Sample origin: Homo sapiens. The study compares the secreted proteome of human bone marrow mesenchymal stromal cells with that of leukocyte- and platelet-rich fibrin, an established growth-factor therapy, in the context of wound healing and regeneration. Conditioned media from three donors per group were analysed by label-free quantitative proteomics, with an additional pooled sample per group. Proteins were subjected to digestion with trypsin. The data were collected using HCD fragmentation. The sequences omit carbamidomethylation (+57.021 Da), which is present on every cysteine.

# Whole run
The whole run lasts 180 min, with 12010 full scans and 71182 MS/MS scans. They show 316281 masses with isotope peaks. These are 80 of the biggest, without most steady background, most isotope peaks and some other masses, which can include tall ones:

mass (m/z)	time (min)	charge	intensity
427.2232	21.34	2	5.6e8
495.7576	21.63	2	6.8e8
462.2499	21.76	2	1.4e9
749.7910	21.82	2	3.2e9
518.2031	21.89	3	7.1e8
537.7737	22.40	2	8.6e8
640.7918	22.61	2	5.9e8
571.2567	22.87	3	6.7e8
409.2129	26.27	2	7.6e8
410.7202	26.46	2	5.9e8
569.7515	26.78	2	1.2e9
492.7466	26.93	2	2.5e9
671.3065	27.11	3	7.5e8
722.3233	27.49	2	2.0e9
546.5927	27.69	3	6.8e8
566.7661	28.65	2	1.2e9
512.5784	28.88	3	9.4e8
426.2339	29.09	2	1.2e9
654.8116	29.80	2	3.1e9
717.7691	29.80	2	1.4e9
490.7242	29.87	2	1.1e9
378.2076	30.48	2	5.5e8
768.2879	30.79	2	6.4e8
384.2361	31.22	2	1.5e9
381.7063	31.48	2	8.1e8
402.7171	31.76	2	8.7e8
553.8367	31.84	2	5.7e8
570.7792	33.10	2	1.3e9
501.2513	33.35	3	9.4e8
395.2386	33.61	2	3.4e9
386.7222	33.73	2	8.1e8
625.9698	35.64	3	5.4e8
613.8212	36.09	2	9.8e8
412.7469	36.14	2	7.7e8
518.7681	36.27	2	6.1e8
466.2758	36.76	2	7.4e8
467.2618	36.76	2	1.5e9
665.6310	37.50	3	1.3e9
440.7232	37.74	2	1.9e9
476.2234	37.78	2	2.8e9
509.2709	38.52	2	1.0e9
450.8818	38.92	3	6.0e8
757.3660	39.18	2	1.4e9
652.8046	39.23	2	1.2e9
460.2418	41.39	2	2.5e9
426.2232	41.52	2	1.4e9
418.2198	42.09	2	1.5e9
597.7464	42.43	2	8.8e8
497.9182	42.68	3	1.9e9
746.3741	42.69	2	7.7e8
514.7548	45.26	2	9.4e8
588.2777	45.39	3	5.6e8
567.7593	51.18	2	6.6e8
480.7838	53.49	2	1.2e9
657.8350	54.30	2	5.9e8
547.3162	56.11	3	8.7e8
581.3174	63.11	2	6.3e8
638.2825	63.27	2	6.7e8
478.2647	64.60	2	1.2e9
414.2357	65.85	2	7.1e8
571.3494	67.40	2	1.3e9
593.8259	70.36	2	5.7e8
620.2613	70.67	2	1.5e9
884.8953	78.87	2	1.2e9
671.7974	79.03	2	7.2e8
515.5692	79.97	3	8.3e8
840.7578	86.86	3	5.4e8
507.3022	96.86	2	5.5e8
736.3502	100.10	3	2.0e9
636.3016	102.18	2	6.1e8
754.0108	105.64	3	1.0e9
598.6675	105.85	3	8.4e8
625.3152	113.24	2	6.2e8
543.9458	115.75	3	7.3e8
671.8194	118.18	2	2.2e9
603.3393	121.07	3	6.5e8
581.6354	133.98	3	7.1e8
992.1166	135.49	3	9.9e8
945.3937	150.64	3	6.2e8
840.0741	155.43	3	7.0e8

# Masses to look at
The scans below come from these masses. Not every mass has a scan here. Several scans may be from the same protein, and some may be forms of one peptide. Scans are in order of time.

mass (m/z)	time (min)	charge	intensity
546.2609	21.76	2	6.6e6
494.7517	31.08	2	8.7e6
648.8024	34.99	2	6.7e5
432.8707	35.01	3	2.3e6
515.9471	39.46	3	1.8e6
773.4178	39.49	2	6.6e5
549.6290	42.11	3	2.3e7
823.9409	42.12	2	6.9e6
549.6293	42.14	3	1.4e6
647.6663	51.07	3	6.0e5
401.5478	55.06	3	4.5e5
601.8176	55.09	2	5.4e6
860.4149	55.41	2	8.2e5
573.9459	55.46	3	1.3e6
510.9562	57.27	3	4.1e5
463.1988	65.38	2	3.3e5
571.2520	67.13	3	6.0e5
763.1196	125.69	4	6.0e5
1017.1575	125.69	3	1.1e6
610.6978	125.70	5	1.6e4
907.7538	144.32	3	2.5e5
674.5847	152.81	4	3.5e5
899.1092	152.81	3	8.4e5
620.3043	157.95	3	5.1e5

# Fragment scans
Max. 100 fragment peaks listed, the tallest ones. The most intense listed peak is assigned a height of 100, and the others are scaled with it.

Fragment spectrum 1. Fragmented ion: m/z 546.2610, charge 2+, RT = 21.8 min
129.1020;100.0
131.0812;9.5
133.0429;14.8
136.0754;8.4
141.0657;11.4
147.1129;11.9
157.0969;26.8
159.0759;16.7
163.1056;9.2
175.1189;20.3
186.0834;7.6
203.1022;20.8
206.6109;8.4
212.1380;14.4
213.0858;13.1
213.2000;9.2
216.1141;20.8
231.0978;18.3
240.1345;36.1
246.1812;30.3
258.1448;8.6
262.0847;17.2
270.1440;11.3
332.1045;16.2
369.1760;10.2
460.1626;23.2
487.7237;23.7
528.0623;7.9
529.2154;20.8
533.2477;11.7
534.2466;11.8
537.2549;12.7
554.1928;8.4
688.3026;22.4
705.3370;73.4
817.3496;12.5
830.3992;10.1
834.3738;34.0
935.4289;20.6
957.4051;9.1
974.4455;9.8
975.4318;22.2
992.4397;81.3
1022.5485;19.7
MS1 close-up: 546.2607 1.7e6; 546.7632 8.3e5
Peaks accounted for: a2 = 129.1020 | int(GT-CO) = 131.0812 | C(cam) immonium = 133.0429 | int(GT-H2O) = 141.0657 | b2 = 157.0969 | int(GT) = 159.0759 | int(TE-CO) = 203.1022 | int(TE-H2O) = 213.0858 | int(TE) = 231.0978 | b3-H2O = 240.1345 | y2 = 246.1812 | b3 = 258.1448 | int(CGN) = 332.1045 | b4-H2O = 369.1760 | int(CGNQ) = 460.1626 | b9^2+ = 487.7237 | b5-H2O = 529.2154 | parent-H2O^2+ = 537.2549 | y6-NH3 = 688.3026 | y6 = 705.3370 | y7-NH3 = 817.3496 | y7 = 834.3738 | y8 = 935.4289 | b9-NH3 = 957.4051 | b9 = 974.4455 | y9-NH3 = 975.4318 | y9 = 992.4397
Proposed sequence: VGTECGNQKV (confidence 0.99)
Source protein: Filamin-A (FLNA, P21333)

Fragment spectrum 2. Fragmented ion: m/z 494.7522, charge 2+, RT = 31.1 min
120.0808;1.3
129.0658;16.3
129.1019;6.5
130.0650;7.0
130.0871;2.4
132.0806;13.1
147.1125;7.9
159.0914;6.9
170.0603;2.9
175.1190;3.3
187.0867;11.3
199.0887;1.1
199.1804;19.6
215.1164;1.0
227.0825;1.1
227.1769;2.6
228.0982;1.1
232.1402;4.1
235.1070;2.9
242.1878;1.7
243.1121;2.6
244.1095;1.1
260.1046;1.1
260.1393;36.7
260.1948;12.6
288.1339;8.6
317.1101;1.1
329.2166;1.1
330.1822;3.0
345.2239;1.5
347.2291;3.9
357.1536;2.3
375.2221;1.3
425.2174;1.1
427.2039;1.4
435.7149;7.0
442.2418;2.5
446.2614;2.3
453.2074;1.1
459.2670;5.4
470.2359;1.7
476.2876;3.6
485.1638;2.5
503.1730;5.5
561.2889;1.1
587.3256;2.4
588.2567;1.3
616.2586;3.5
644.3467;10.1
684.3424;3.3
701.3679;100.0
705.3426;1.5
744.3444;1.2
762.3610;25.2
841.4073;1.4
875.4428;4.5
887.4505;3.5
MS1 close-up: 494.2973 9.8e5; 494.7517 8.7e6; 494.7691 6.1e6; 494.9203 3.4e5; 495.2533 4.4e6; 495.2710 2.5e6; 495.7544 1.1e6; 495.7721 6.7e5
Peaks accounted for: W immonium = 159.0914 | y1 = 175.1190 | y2-NH3 = 215.1164 | y2 = 232.1402 | int(WG) = 244.1095 | a2 = 260.1393 | b2 = 288.1339 | y3 = 345.2239 | int(GGQN) = 357.1536 | y8-NH3^2+ = 435.7149 | y4-NH3 = 442.2418 | y4 = 459.2670 | y5 = 587.3256 | y6 = 644.3467 | y7-NH3 = 684.3424 | y7 = 701.3679 | y8 = 887.4505
Proposed sequence: TWGGQNIGR (confidence 0.99)
Source protein: Filamin-A (FLNA, P21333)

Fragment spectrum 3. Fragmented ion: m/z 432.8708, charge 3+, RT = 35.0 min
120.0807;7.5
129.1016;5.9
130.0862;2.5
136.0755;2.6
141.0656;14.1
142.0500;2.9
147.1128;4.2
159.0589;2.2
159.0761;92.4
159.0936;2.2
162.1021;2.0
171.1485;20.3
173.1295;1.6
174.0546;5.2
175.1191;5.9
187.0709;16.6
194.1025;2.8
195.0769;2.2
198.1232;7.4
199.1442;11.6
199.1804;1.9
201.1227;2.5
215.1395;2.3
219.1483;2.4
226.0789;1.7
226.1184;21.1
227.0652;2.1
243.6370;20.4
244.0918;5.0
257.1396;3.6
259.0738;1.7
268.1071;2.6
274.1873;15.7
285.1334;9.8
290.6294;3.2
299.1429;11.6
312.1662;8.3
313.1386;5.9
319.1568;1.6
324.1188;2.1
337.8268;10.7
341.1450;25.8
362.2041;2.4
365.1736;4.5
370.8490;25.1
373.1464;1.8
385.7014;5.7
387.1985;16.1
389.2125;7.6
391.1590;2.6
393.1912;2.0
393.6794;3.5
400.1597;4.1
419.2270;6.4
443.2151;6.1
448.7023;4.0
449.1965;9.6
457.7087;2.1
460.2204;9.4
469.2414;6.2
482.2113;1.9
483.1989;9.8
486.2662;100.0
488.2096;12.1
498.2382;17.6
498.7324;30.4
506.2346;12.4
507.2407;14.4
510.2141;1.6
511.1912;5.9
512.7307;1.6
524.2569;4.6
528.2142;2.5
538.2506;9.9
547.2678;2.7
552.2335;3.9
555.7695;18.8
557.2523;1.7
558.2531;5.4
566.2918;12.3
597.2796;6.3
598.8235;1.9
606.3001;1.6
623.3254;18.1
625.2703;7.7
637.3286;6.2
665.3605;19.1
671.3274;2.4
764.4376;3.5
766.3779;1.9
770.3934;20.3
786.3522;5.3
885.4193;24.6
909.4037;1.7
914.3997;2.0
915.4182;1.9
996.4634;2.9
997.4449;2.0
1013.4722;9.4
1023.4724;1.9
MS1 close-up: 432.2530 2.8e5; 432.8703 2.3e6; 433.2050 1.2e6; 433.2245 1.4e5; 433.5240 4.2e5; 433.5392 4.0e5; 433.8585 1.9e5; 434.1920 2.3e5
Peaks accounted for: F immonium = 120.0807 | a2 = 159.0761 | b2 = 187.0709 | int(PQ-CO) = 198.1232 | int(PQ) = 226.1184 | y4^2+ = 243.6370 | int(QD) = 244.0918 | int(FH-CO) = 257.1396 | y2 = 274.1873 | int(FH) = 285.1334 | y5^2+ = 312.1662 | int(PQD) = 341.1450 | y9^3+ = 370.8490 | y6^2+ = 385.7014 | y3 = 389.2125 | int(QDF) = 391.1590 | int(DFH) = 400.1597 | y7^2+ = 443.2151 | y4-NH3 = 469.2414 | y4 = 486.2662 | int(PQDF) = 488.2096 | y8-H2O^2+ = 498.2382 | y8-NH3^2+ = 498.7324 | y8^2+ = 507.2407 | y9^2+ = 555.7695 | y5-NH3 = 606.3001 | y5 = 623.3254 | int(PQDFH) = 625.2703 | y6 = 770.3934 | y7 = 885.4193 | y8 = 1013.4722
Proposed sequence: DAPQDFHPDRV (confidence 0.99)
Source protein: Filamin-A (FLNA, P21333)

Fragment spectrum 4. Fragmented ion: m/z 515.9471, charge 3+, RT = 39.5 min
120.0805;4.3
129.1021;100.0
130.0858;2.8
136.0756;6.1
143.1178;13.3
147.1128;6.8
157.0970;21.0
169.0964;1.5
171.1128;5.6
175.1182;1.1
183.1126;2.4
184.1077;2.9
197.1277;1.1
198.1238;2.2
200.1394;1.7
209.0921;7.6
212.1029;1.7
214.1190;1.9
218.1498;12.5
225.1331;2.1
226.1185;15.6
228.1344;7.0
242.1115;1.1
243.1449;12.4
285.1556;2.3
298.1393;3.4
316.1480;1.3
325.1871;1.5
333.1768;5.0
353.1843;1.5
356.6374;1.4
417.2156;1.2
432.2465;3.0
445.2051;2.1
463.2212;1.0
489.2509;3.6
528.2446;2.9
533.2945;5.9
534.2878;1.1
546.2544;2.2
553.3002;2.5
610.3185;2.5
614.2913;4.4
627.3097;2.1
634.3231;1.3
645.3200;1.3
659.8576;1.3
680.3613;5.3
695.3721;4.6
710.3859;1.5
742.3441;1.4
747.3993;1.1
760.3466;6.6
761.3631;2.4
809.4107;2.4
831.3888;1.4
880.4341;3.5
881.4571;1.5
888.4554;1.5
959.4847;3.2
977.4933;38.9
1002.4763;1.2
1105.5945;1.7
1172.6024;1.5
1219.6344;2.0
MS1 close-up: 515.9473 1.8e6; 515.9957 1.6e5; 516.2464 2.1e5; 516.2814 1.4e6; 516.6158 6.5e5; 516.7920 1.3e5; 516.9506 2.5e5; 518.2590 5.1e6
Peaks accounted for: F immonium = 120.0805 | a2 = 129.1021 | y1-NH3 = 130.0858 | int(VA-CO) = 143.1178 | y1 = 147.1128 | b2 = 157.0970 | int(PA) = 169.0964 | int(VA) = 171.1128 | a3 = 200.1394 | int(VN) = 214.1190 | y2 = 218.1498 | b3 = 228.1344 | int(NK) = 243.1449 | int(AVN) = 285.1556 | int(PAE) = 298.1393 | y3-NH3 = 316.1480 | b7-NH3^2+ = 325.1871 | y3 = 333.1768 | y4 = 432.2465 | int(PAEF) = 445.2051 | int(FTVD) = 463.2212 | y9^2+ = 489.2509 | y5 = 533.2945 | int(PAEFT) = 546.2544 | y10^2+ = 553.3002 | y11^2+ = 610.3185 | int(PAEFTV) = 645.3200 | y12^2+ = 659.8576 | y6 = 680.3613 | y13^2+ = 695.3721 | y7 = 809.4107 | y8 = 880.4341 | y9-H2O = 959.4847 | y9 = 977.4933 | y10 = 1105.5945 | y11 = 1219.6344
Proposed sequence: GVAVNKPAEFTVDAK (confidence 0.99)
Source protein: Filamin-A (FLNA, P21333)

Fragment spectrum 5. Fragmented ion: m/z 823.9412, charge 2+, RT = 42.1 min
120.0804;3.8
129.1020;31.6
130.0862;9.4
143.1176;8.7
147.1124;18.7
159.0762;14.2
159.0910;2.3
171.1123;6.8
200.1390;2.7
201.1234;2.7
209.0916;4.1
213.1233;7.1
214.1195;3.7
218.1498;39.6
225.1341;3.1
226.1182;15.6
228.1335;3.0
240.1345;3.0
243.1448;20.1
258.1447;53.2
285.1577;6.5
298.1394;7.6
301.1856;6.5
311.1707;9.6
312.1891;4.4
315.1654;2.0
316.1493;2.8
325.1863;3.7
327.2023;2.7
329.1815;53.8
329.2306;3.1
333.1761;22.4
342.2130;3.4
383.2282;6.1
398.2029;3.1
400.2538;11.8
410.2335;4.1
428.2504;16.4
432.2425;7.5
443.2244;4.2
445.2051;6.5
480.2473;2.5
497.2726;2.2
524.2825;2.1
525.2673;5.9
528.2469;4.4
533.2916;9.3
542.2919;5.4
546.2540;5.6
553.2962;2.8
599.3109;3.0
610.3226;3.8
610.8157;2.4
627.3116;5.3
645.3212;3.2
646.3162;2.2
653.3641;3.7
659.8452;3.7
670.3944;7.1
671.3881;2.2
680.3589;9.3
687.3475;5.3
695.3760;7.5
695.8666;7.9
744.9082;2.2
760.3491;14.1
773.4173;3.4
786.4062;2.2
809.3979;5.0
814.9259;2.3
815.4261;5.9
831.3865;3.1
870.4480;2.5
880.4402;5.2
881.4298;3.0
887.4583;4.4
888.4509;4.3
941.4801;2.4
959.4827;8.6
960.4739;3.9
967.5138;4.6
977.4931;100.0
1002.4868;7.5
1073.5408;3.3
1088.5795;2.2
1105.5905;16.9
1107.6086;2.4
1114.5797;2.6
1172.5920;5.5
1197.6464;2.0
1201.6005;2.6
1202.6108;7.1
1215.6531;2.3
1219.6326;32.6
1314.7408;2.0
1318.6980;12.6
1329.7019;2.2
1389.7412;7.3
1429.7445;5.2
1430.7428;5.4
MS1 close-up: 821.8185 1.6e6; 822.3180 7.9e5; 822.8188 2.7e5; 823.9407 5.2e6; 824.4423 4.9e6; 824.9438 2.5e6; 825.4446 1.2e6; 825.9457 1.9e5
Relative to scan 4, this peptide measures about 101.05 Da heavier. Recurring here: scan 4's y8, y9, y10, y10^2+, y11, y11^2+, y12^2+ and y13^2+. Moved by the same mass: that scan's b2 to 258.1447 (b3 here), b3 to 329.1815 (b4 here).
Peaks accounted for: F immonium = 120.0804 | y1-H2O = 129.1020 | y1-NH3 = 130.0862 | int(VA-CO) = 143.1176 | y1 = 147.1124 | b2 = 159.0762 | int(VA) = 171.1123 | y2-H2O = 200.1390 | y2-NH3 = 201.1234 | int(VN) = 214.1195 | y2 = 218.1498 | int(GVA) = 228.1335 | b3-H2O = 240.1345 | int(NK) = 243.1448 | b3 = 258.1447 | int(AVN) = 285.1577 | int(PAE) = 298.1394 | a4 = 301.1856 | b4-H2O = 311.1707 | y3-H2O = 315.1654 | y3-NH3 = 316.1493 | int(GVAV) = 327.2023 | b4 = 329.1815 | y3 = 333.1761 | int(VNK) = 342.2130 | a5 = 400.2538 | b5-H2O = 410.2335 | b5 = 428.2504 | y4 = 432.2425 | int(PAEF) = 445.2051 | y9-H2O^2+ = 480.2473 | b6-H2O = 524.2825 | b6-NH3 = 525.2673 | y5 = 533.2916 | b6 = 542.2919 | int(PAEFT) = 546.2540 | y10^2+ = 553.2962 | b12-H2O^2+ = 599.3109 | y11^2+ = 610.3226 | int(PAEFTV) = 645.3212 | b7-NH3 = 653.3641 | y12^2+ = 659.8452 | b7 = 670.3944 | y6 = 680.3589 | y13^2+ = 695.3760 | y14^2+ = 744.9082 | y15^2+ = 773.4173 | y7 = 809.3979 | parent-H2O^2+ = 814.9259 | parent-NH3^2+ = 815.4261 | y8 = 880.4402 | y9-H2O = 959.4827 | y9-NH3 = 960.4739 | b10 = 967.5138 | y9 = 977.4931 | y10 = 1105.5905 | b11 = 1114.5797 | y11-NH3 = 1202.6108 | b12 = 1215.6531 | y11 = 1219.6326 | y12 = 1318.6980 | y13 = 1389.7412 | b14 = 1429.7445 | b14 M+1 = 1430.7428
Proposed sequence: TGVAVNKPAEFTVDAK (confidence 0.99)
Source protein: Filamin-A (FLNA, P21333)

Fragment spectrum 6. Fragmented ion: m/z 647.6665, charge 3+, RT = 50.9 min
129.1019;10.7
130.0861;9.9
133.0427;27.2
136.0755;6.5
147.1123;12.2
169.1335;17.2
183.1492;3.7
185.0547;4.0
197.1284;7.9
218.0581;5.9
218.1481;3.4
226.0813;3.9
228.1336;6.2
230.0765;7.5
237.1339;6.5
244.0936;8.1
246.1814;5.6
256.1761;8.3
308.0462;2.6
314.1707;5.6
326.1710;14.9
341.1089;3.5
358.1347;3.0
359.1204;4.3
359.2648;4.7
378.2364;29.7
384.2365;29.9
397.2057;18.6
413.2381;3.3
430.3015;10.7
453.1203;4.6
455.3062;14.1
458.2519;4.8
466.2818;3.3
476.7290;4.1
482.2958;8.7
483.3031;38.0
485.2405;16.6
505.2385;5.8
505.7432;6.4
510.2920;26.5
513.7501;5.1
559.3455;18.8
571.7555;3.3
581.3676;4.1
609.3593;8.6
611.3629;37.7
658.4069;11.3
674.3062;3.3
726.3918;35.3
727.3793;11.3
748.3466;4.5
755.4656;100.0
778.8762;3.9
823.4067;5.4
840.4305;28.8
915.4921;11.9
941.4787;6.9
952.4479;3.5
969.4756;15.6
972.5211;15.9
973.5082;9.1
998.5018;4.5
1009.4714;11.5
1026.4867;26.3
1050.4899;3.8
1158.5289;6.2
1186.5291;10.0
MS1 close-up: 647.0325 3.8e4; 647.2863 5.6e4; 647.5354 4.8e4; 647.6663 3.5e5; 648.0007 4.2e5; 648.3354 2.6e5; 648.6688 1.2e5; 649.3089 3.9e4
Peaks accounted for: y1-H2O = 129.1019 | y1-NH3 = 130.0861 | C(cam) immonium = 133.0427 | y1 = 147.1123 | int(PV-CO) = 169.1335 | int(PV) = 197.1284 | int(GC) = 218.0581 | int(VQ) = 228.1336 | int(DN) = 230.0765 | int(QD) = 244.0936 | y2 = 246.1814 | b2 = 256.1761 | int(EAL) = 314.1707 | int(PVE) = 326.1710 | int(DNE-H2O) = 341.1089 | int(QDN) = 358.1347 | int(DNE) = 359.1204 | y3 = 359.2648 | y7^2+ = 378.2364 | b3 = 384.2365 | int(PVEA) = 397.2057 | int(VEAL) = 413.2381 | y4 = 430.3015 | a4 = 455.3062 | y8^2+ = 458.2519 | b4-NH3 = 466.2818 | b8-NH3^2+ = 476.7290 | b4 = 483.3031 | b8^2+ = 485.2405 | b9-NH3^2+ = 505.2385 | b9-NH3^2+ M+1 = 505.7432 | int(PVEAL) = 510.2920 | b9^2+ = 513.7501 | y5 = 559.3455 | int(PVEALV) = 609.3593 | b5 = 611.3629 | y6 = 658.4069 | b6 = 726.3918 | y7 = 755.4656 | b7-NH3 = 823.4067 | b7 = 840.4305 | y8 = 915.4921 | a8 = 941.4787 | b8-NH3 = 952.4479 | b8 = 969.4756 | y9 = 972.5211 | a9 = 998.5018 | b9-NH3 = 1009.4714 | b9 = 1026.4867 | a10 = 1158.5289 | b10 = 1186.5291
Proposed sequence: RVQVQDNEGCPVEALVK (confidence 0.99)
Source protein: Filamin-A (FLNA, P21333)

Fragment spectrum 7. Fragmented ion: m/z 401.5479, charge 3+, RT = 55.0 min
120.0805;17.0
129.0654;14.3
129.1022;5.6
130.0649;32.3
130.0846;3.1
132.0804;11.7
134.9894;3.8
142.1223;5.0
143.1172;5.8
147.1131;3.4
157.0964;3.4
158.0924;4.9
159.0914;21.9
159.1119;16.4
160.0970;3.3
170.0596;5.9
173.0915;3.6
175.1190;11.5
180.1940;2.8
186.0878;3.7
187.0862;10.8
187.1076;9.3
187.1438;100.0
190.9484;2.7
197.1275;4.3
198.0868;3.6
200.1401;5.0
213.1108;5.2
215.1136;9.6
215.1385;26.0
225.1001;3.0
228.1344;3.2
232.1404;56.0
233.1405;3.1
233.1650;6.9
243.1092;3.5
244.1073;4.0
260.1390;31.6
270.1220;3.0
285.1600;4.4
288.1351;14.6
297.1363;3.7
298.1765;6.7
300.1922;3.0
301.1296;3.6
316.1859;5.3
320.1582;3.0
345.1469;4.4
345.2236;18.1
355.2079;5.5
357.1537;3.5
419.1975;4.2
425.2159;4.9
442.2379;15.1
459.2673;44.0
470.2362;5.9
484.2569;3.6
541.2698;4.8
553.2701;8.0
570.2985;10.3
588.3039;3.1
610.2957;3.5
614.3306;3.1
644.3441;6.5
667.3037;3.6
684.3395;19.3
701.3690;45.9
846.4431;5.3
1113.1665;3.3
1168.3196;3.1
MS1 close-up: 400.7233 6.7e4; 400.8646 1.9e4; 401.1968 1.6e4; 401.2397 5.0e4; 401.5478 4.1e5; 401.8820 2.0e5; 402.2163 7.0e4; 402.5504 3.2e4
Against scan 2, this peptide measures about 214.13 Da heavier. Shared peaks include scan 2's y1, y2, y3, y4, y6 and y7.
Peaks accounted for: y1-NH3 = 158.0924 | W immonium = 159.0914 | W immonium M+1 = 160.0970 | y1 = 175.1190 | int(GQ) = 186.0878 | a2 = 187.1438 | b2-H2O = 197.1275 | int(NI-CO) = 200.1401 | y2-NH3 = 215.1136 | b2 = 215.1385 | int(NI) = 228.1344 | y2 = 232.1404 | int(QN) = 243.1092 | int(WG) = 244.1073 | int(TW-CO) = 260.1390 | int(TW-H2O) = 270.1220 | int(TW) = 288.1351 | b3-H2O = 298.1765 | int(WGG) = 301.1296 | b3 = 316.1859 | y3 = 345.2236 | int(GGQN) = 357.1537 | y4-NH3 = 442.2379 | y4 = 459.2673 | b4-H2O = 484.2569 | y5-NH3 = 570.2985 | y6 = 644.3441 | y7-NH3 = 684.3395 | y7 = 701.3690
Proposed sequence: TITWGGQNIGR (confidence 0.99)
Source protein: Filamin-A (FLNA, P21333)

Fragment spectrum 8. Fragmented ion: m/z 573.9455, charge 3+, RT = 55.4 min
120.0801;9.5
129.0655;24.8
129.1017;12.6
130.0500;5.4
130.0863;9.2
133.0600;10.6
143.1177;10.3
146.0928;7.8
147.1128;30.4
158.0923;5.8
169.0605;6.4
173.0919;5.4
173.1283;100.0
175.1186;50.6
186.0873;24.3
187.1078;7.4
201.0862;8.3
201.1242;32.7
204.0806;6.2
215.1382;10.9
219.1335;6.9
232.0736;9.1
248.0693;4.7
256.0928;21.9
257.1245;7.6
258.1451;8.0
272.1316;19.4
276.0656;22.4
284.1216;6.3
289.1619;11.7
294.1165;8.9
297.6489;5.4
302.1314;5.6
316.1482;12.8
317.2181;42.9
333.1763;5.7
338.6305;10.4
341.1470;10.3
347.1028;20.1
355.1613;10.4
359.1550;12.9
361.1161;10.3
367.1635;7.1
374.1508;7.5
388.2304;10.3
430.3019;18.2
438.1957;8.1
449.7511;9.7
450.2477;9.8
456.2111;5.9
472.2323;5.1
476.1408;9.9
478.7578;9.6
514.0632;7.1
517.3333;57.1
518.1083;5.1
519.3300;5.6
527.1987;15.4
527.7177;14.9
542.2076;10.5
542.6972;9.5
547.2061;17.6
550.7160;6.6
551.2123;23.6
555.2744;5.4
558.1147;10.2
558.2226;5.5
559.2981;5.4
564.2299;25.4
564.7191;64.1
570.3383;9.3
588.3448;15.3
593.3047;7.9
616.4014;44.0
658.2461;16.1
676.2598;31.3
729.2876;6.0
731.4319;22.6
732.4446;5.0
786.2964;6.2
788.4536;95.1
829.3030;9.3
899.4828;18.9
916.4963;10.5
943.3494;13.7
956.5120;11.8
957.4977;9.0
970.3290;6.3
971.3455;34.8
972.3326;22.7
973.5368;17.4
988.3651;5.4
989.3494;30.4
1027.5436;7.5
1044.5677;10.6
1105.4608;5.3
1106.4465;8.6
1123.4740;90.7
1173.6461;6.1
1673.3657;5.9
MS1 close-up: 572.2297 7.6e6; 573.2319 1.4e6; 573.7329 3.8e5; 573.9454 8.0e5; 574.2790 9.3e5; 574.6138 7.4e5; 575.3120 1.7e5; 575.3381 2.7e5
Peaks accounted for: y1-H2O = 129.1017 | y1-NH3 = 130.0863 | y1 = 147.1128 | a2 = 173.1283 | b2 = 201.1242 | int(AGQ) = 257.1245 | int(SIG) = 258.1451 | b3 = 316.1482 | y3 = 317.2181 | int(DCA) = 347.1028 | int(GDVS) = 359.1550 | int(CAE) = 361.1161 | y4 = 430.3019 | y9-H2O^2+ = 449.7511 | y9-NH3^2+ = 450.2477 | int(DCAE) = 476.1408 | y10-NH3^2+ = 478.7578 | y5 = 517.3333 | y6 = 616.4014 | b6-H2O = 658.2461 | b6 = 676.2598 | b7-H2O = 729.2876 | y7 = 731.4319 | y8 = 788.4536 | y9-NH3 = 899.4828 | y10-NH3 = 956.5120 | y10 = 973.5368 | y11-NH3 = 1027.5436 | y11 = 1044.5677
Proposed sequence: TVDCAEAGQGDVSIGIK (confidence 0.99)
Source protein: Filamin-A (FLNA, P21333)

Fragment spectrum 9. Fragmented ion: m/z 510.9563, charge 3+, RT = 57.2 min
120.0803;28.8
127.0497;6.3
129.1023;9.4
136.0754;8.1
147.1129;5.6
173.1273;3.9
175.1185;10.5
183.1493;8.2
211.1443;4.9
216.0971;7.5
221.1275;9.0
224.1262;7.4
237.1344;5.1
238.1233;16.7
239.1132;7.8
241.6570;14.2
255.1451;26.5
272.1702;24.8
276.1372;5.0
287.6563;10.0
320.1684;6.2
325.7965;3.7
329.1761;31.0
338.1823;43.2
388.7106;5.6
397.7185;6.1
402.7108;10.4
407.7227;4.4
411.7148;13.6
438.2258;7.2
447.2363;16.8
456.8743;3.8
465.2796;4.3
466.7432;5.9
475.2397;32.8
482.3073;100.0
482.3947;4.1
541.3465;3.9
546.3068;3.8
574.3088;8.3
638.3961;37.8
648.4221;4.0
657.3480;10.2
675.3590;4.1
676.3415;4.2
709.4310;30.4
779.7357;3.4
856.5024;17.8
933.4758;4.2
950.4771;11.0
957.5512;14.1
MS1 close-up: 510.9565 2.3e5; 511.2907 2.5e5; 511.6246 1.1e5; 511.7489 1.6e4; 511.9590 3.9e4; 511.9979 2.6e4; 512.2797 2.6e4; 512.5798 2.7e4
Peaks accounted for: F immonium = 120.0803 | y1 = 175.1185 | int(PI-CO) = 183.1493 | int(PI) = 211.1443 | int(VH) = 237.1344 | b4^2+ = 238.1233 | b2 = 239.1132 | y4^2+ = 241.6570 | y2-NH3 = 255.1451 | y2 = 272.1702 | b5^2+ = 287.6563 | b3-H2O = 320.1684 | b6-H2O^2+ = 329.1761 | b3 = 338.1823 | b7-H2O^2+ = 402.7108 | b7^2+ = 411.7148 | b8-H2O^2+ = 438.2258 | b8^2+ = 447.2363 | y4-NH3 = 465.2796 | b9-H2O^2+ = 466.7432 | b4 = 475.2397 | y4 = 482.3073 | b5 = 574.3088 | y6 = 638.3961 | b6-H2O = 657.3480 | b6 = 675.3590 | y7 = 709.4310 | y8 = 856.5024 | b9 = 950.4771 | y9 = 957.5512
Proposed sequence: HTVHVTFAGVPIPR (confidence 0.99)
Source protein: Filamin-A (FLNA, P21333)

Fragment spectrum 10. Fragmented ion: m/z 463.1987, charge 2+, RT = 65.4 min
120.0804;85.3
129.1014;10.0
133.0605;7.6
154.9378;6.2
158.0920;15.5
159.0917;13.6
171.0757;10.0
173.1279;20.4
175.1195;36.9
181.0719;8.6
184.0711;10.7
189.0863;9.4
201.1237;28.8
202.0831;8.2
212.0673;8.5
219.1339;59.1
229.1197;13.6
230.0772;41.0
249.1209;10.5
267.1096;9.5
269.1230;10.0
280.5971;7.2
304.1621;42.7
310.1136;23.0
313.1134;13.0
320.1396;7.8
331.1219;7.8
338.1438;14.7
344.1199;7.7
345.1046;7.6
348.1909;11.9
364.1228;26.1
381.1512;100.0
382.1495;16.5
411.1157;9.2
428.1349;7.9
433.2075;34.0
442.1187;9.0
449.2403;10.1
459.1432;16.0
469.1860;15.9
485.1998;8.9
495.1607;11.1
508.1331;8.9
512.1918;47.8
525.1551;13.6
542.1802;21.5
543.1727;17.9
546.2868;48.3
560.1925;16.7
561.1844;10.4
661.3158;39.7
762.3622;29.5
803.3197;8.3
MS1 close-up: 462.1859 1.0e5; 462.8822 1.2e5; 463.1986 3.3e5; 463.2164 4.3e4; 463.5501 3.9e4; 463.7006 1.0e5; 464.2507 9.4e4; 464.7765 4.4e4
Peaks accounted for: F immonium = 120.0804 | y2-H2O = 201.1237 | a2 = 202.0831 | b2-H2O = 212.0673 | y2 = 219.1339 | b2 = 230.0772 | int(NDT-H2O) = 313.1134 | int(NDT) = 331.1219 | b3 = 344.1199 | int(DND) = 345.1046 | y3-H2O = 348.1909 | b4-NH3 = 442.1187 | y4-H2O = 449.2403 | b4 = 459.1432 | b5-H2O = 542.1802 | b5-NH3 = 543.1727 | b5 = 560.1925
Proposed sequence: NDNDTFTV (confidence 0.98)
Source protein: Filamin-A (FLNA, P21333) (or a close relative)

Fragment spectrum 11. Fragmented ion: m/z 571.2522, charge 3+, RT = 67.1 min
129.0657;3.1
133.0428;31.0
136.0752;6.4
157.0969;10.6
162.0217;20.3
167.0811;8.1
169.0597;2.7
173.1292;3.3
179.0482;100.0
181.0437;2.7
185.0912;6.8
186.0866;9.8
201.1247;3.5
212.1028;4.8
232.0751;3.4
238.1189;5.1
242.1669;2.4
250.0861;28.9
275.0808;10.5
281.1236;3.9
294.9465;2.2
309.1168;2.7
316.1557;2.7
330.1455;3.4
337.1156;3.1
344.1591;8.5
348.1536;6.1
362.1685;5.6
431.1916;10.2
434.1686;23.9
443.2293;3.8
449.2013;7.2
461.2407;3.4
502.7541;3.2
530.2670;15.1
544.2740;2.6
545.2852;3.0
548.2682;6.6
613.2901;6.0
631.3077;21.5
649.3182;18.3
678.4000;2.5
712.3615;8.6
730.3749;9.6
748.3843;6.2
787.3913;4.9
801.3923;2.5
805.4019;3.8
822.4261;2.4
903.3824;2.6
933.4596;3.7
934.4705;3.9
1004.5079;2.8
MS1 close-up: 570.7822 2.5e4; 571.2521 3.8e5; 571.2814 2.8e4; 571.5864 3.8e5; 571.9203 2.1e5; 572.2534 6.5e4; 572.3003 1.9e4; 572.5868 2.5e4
Peaks accounted for: C(cam) immonium = 133.0428 | Y immonium = 136.0752 | a2 = 157.0969 | b2-H2O = 167.0811 | y1 = 179.0482 | b2 = 185.0912 | int(GQ) = 186.0866 | int(NP) = 212.1028 | y2-H2O = 232.0751 | y2 = 250.0861 | int(CN) = 275.0808 | b3-H2O = 330.1455 | y3 = 337.1156 | int(PYT-H2O) = 344.1591 | b3 = 348.1536 | int(PYT) = 362.1685 | b4-H2O = 431.1916 | y4 = 434.1686 | b4 = 449.2013 | int(PYTV) = 461.2407 | b5 = 548.2682 | b6-H2O = 631.3077 | b6 = 649.3182 | b7-H2O = 730.3749 | b7 = 748.3843 | b8-H2O = 787.3913 | b8 = 805.4019 | b9 = 933.4596 | b9 M+1 = 934.4705 | b10 = 1004.5079
Proposed sequence: SPYTVTVGQACNPSAC (confidence 0.99)
Source protein: Filamin-A (FLNA, P21333)

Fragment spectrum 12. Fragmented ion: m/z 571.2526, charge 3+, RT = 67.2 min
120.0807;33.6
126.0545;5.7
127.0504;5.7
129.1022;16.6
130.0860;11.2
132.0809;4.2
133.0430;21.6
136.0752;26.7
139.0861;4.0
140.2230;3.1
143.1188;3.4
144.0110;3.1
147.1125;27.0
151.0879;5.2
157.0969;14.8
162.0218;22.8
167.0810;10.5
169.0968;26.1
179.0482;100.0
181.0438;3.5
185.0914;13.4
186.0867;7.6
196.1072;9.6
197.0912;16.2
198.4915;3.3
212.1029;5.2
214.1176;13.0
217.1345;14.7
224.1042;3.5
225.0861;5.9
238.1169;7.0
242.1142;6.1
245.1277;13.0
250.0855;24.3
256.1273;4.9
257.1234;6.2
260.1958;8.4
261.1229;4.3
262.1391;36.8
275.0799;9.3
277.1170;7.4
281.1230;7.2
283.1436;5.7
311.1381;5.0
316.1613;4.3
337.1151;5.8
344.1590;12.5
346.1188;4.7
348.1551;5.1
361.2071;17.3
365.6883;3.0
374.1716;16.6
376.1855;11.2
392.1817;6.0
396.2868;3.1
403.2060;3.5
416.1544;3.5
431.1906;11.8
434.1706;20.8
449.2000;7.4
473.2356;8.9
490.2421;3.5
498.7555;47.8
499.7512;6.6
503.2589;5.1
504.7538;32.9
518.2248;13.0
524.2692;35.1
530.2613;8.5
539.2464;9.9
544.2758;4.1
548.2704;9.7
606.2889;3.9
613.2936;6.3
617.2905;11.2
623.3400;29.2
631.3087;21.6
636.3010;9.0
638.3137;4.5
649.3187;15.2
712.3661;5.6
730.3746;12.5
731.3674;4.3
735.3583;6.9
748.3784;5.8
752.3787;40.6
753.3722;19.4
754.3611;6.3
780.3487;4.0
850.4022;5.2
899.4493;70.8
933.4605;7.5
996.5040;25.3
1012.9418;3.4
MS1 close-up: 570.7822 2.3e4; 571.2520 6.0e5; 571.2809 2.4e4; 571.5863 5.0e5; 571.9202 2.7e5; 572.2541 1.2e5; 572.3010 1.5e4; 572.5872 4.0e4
Same precursor as scan 11 and at about the same time. The peaks in common include scan 11's b5, b6, b7, b9, y1, y2, y3 and y4.
Peaks accounted for: C(cam) immonium = 133.0430 | Y immonium = 136.0752 | a2 = 157.0969 | b2-H2O = 167.0810 | y1 = 179.0482 | b2 = 185.0914 | int(PSA-H2O) = 238.1169 | y2 = 250.0855 | int(PSA) = 256.1273 | int(GQA) = 257.1234 | y3 = 337.1151 | int(ACN) = 346.1188 | b3 = 348.1551 | y4-H2O = 416.1544 | b4-H2O = 431.1906 | y4 = 434.1706 | b4 = 449.2000 | b5-H2O = 530.2613 | b5 = 548.2704 | b6-H2O = 631.3087 | b6 = 649.3187 | b7-H2O = 730.3746 | b7 = 748.3784 | b9 = 933.4605
Proposed sequence: SPYTVTVGQACNPSAC (confidence 0.99)
Source protein: Filamin-A (FLNA, P21333)

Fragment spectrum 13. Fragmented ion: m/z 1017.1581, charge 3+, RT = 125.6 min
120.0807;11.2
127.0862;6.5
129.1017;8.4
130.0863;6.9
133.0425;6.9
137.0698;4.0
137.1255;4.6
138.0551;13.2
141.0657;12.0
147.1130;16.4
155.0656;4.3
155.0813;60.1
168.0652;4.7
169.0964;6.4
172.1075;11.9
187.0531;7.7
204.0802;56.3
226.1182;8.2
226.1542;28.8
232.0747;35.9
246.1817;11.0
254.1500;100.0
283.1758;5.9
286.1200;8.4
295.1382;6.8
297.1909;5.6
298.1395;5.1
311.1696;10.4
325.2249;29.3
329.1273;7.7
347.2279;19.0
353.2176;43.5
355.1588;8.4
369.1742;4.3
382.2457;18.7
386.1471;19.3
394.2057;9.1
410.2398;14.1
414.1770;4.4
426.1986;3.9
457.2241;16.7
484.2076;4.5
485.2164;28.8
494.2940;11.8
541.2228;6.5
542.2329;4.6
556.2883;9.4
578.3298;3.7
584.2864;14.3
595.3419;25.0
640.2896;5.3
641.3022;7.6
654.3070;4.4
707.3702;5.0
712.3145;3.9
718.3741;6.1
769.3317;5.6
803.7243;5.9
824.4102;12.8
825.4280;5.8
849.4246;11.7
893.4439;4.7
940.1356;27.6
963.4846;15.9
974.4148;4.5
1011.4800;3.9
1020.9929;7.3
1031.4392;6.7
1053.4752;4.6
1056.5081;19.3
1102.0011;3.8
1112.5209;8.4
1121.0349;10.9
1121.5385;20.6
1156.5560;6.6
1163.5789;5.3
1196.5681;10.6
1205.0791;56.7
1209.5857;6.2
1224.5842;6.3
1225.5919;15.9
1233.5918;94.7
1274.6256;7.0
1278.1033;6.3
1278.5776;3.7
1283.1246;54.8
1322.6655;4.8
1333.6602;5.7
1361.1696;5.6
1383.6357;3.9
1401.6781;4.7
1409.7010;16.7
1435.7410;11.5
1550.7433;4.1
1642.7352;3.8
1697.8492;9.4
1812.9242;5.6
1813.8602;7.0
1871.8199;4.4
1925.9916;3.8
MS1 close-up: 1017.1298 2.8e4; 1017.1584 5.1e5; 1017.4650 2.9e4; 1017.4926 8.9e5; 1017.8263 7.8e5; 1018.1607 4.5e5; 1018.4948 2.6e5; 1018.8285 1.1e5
Peaks accounted for: F immonium = 120.0807 | int(PG-CO) = 127.0862 | y1-H2O = 129.1017 | y1-NH3 = 130.0863 | a1 = 133.0425 | y1 = 147.1130 | int(PG) = 155.0813 | int(AP) = 169.0964 | a2 = 204.0802 | int(APG) = 226.1182 | b2 = 232.0747 | y2 = 246.1817 | int(PGV) = 254.1500 | int(PAE) = 298.1395 | b3 = 329.1273 | y3 = 347.2279 | int(PGVV) = 353.2176 | int(GPAE) = 355.1588 | int(PAEA) = 369.1742 | b4 = 386.1471 | int(PGVVG) = 410.2398 | a5 = 457.2241 | b5 = 485.2164 | y4 = 494.2940 | a6 = 556.2883 | b6 = 584.2864 | y5 = 595.3419 | b7 = 641.3022 | y12^2+ = 718.3741 | y7 = 824.4102 | y14^2+ = 849.4246 | y26^3+ = 940.1356 | y16^2+ = 963.4846 | parent-NH3^3+ = 1011.4800 | y17^2+ = 1020.9929 | y9 = 1053.4752 | y18^2+ = 1056.5081 | y19-NH3^2+ = 1112.5209 | y19^2+ = 1121.0349 | y19^2+ M+1 = 1121.5385 | y20^2+ = 1156.5560 | y21-NH3^2+ = 1196.5681 | y21^2+ = 1205.0791 | y10 = 1209.5857 | y22-H2O^2+ = 1224.5842 | y22^2+ = 1233.5918 | y23-NH3^2+ = 1274.6256 | b24^2+ = 1278.5776 | y23^2+ = 1283.1246 | y11 = 1322.6655 | y25^2+ = 1361.1696 | y26^2+ = 1409.7010 | y12 = 1435.7410 | y14 = 1697.8492
Proposed sequence: CAPGVVGPAEADIDFDIIRNDNDTFTVK (confidence 0.99)
Source protein: Filamin-A (FLNA, P21333)

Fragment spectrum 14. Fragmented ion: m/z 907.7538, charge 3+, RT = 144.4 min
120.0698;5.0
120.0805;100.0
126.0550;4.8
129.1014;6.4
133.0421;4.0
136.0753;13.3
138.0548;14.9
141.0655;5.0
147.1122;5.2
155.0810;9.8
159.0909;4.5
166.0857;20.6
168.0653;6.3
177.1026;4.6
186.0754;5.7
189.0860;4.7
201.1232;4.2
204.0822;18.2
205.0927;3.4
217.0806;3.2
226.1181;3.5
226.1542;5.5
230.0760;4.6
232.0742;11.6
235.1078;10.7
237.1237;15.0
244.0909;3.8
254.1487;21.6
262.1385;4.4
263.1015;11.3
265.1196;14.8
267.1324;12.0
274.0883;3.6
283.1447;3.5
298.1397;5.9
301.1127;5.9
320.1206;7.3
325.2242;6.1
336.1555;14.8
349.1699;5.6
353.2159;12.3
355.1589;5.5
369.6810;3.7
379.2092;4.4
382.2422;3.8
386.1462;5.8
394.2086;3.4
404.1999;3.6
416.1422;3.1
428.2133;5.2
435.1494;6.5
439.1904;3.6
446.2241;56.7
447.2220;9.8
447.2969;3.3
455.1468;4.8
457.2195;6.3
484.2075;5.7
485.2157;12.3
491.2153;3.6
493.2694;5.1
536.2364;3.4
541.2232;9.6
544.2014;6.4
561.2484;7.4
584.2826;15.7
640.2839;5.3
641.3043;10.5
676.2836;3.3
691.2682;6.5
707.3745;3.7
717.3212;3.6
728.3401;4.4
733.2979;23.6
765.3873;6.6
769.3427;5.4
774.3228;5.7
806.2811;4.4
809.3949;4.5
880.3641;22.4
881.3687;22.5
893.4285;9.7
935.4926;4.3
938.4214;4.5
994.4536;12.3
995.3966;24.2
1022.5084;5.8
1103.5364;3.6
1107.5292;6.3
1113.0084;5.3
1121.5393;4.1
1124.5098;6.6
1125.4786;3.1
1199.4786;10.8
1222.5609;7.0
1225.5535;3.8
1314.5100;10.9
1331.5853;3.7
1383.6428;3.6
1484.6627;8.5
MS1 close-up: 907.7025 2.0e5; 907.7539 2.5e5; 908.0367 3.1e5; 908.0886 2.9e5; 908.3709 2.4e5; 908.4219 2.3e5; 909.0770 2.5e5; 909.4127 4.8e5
Compared with scan 13, this peptide measures about 328.21 Da lighter. Shared peaks include that scan's b2, b4, b5, b6 and b7. Moved by the same mass: that scan's y4 to 166.0857 (y1 here), y5 to 267.1324 (y2 here), y10 to 881.3687 (y7 here), y11 to 994.4536 (y8 here), y12 to 1107.5292 (y9 here).
Peaks accounted for: F immonium = 120.0805 | a1 = 133.0421 | y1 = 166.0857 | a2 = 204.0822 | int(APG) = 226.1181 | b2 = 232.0742 | int(PGV) = 254.1487 | y2 = 267.1324 | int(PAE) = 298.1397 | int(PGVV) = 353.2159 | int(GPAE) = 355.1589 | b4 = 386.1462 | a5 = 457.2195 | b5 = 485.2157 | b6 = 584.2826 | b7 = 641.3043 | b9 = 809.3949 | y7 = 881.3687 | y8 = 994.4536 | y9 = 1107.5292 | b12 = 1124.5098 | y10 = 1222.5609 | y12 = 1484.6627
Proposed sequence: CAPGVVGPAEADIDFDIIRNDNDTF (confidence 0.99)
Source protein: Filamin-A (FLNA, P21333)

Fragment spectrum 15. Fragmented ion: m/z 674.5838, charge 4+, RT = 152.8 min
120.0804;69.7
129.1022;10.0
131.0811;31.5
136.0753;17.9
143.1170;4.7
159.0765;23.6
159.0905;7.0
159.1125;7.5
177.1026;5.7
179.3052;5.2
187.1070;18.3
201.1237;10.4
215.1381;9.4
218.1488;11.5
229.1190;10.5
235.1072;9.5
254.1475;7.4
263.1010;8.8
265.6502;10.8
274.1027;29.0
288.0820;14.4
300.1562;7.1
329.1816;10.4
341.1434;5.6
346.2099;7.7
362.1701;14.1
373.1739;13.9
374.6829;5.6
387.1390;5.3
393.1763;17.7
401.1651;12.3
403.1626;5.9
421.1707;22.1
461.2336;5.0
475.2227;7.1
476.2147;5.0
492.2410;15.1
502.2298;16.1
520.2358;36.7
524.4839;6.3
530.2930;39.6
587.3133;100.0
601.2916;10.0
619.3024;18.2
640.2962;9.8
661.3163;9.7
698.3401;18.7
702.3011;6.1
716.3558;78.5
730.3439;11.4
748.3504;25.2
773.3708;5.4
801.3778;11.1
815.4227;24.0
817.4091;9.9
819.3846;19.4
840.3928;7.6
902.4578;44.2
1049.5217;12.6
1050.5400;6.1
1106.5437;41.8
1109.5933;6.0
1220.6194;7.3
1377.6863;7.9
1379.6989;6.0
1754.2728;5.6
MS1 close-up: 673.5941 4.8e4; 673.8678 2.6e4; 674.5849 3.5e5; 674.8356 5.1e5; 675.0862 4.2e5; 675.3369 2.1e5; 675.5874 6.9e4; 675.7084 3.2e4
Peaks accounted for: F immonium = 120.0804 | y1-H2O = 129.1022 | a2 = 131.0811 | b2 = 159.0765 | int(SV-CO) = 159.1125 | int(SV) = 187.1070 | y2-NH3 = 201.1237 | int(TL) = 215.1381 | y2 = 218.1488 | int(VE) = 229.1190 | int(FS) = 235.1072 | int(DF) = 263.1010 | y5^2+ = 265.6502 | b3 = 274.1027 | int(GDD) = 288.0820 | int(VEA) = 300.1562 | y3-NH3 = 329.1816 | y3 = 346.2099 | int(DFV) = 362.1701 | int(DVGT) = 373.1739 | a4 = 393.1763 | int(IGDD) = 401.1651 | b4-H2O = 403.1626 | b4 = 421.1707 | a5 = 492.2410 | b5-H2O = 502.2298 | b5 = 520.2358 | y5 = 530.2930 | y6 = 587.3133 | b6-H2O = 601.2916 | b6 = 619.3024 | y7-H2O = 698.3401 | y7 = 716.3558 | b7-H2O = 730.3439 | b7 = 748.3504 | b8-H2O = 801.3778 | y8 = 815.4227 | b8 = 819.3846 | y9 = 902.4578 | y10 = 1049.5217 | y11 = 1106.5437 | y14 = 1377.6863
Proposed sequence: SADFVVEAIGDDVGTLGFSVEGPSQAK (confidence 0.99)
Source protein: Filamin-A (FLNA, P21333)

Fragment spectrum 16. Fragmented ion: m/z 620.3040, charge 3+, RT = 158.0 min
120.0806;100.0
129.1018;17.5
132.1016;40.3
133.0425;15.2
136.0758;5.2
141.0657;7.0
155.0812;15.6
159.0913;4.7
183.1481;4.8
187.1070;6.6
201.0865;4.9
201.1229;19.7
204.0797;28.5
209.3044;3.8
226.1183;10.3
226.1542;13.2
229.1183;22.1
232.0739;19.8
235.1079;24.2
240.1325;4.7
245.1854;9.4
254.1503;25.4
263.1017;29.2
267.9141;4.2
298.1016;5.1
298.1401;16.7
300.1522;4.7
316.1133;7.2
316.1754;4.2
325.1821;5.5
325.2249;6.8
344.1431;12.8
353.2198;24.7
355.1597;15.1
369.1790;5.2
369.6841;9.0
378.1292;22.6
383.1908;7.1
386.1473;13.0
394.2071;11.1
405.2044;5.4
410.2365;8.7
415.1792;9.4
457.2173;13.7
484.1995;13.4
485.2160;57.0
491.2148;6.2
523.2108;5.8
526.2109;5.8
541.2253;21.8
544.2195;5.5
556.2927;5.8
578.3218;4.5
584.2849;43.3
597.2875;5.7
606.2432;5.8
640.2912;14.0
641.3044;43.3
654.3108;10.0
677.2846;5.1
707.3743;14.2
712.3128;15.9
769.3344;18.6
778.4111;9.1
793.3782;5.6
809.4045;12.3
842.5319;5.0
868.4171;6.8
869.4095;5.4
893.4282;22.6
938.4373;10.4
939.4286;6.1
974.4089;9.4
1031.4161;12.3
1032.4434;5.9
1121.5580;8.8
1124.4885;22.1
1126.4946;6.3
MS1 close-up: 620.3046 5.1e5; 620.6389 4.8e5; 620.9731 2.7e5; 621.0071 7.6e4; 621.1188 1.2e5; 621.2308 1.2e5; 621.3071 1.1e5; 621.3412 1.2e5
Against scan 14, the neutral mass is about 862.35 Da lighter. The peaks in common include that scan's b2, b4, b5, b6, b7, b9 and b12. Moved by the same mass: that scan's y8 to 132.1016 (y1 here), y9 to 245.1854 (y2 here).
Peaks accounted for: F immonium = 120.0806 | y1 = 132.1016 | a1 = 133.0425 | a2 = 204.0797 | int(APG) = 226.1183 | b2 = 232.0739 | y2 = 245.1854 | int(PGV) = 254.1503 | int(EAD-H2O) = 298.1016 | int(PAE) = 298.1401 | int(ADI) = 300.1522 | int(EAD) = 316.1133 | int(DID) = 344.1431 | int(PGVV) = 353.2198 | int(GPAE) = 355.1597 | int(DFD) = 378.1292 | b4 = 386.1473 | int(PGVVG) = 410.2365 | int(ADID) = 415.1792 | int(PAEAD) = 484.1995 | b5 = 485.2160 | int(DIDF) = 491.2148 | a6 = 556.2927 | b6 = 584.2849 | int(PAEADI) = 597.2875 | b7 = 641.3044 | b9 = 809.4045 | b10 = 938.4373 | b12 = 1124.4885
Proposed sequence: CAPGVVGPAEADIDFDII (confidence 0.99)
Source protein: Filamin-A (FLNA, P21333) (or a close relative)

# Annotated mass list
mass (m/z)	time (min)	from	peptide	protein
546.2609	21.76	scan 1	VGTECGNQKV	FLNA
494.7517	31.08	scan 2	TWGGQNIGR	FLNA
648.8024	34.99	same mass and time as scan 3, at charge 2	DAPQDFHPDRV	FLNA
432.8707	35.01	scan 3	DAPQDFHPDRV	FLNA
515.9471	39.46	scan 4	GVAVNKPAEFTVDAK	FLNA
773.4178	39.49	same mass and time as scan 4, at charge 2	GVAVNKPAEFTVDAK	FLNA
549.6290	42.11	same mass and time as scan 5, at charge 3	TGVAVNKPAEFTVDAK	FLNA
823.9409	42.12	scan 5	TGVAVNKPAEFTVDAK	FLNA
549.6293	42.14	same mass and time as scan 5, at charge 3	TGVAVNKPAEFTVDAK	FLNA
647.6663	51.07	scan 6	RVQVQDNEGCPVEALVK	FLNA
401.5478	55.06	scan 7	TITWGGQNIGR	FLNA
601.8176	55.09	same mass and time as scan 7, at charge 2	TITWGGQNIGR	FLNA
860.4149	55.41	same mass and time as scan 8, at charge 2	TVDCAEAGQGDVSIGIK	FLNA
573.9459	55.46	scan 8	TVDCAEAGQGDVSIGIK	FLNA
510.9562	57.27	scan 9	HTVHVTFAGVPIPR	FLNA
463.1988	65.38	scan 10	NDNDTFTV	FLNA (or a close relative)
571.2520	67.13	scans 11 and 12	SPYTVTVGQACNPSAC	FLNA
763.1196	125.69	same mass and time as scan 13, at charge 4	CAPGVVGPAEADIDFDIIRNDNDTFTVK	FLNA
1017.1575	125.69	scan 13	CAPGVVGPAEADIDFDIIRNDNDTFTVK	FLNA
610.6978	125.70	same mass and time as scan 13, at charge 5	CAPGVVGPAEADIDFDIIRNDNDTFTVK	FLNA
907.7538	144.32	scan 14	CAPGVVGPAEADIDFDIIRNDNDTF	FLNA
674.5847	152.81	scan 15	SADFVVEAIGDDVGTLGFSVEGPSQAK	FLNA
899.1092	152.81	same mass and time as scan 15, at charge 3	SADFVVEAIGDDVGTLGFSVEGPSQAK	FLNA
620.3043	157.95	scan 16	CAPGVVGPAEADIDFDII	FLNA (or a close relative)

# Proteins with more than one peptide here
- Scans 1, 2, 3, 4, 5, 6, 7, 8, 9, 10, 11, 12, 13, 14, 15 and 16: 15 peptides of Filamin-A (FLNA, P21333). These scans cover residues 454-483, 553-563, 570-579, 594-620, 665-675, 685-700, 708-724 and 793-837 of its 2647 residues. 2 of the peptides could also come from a close relative.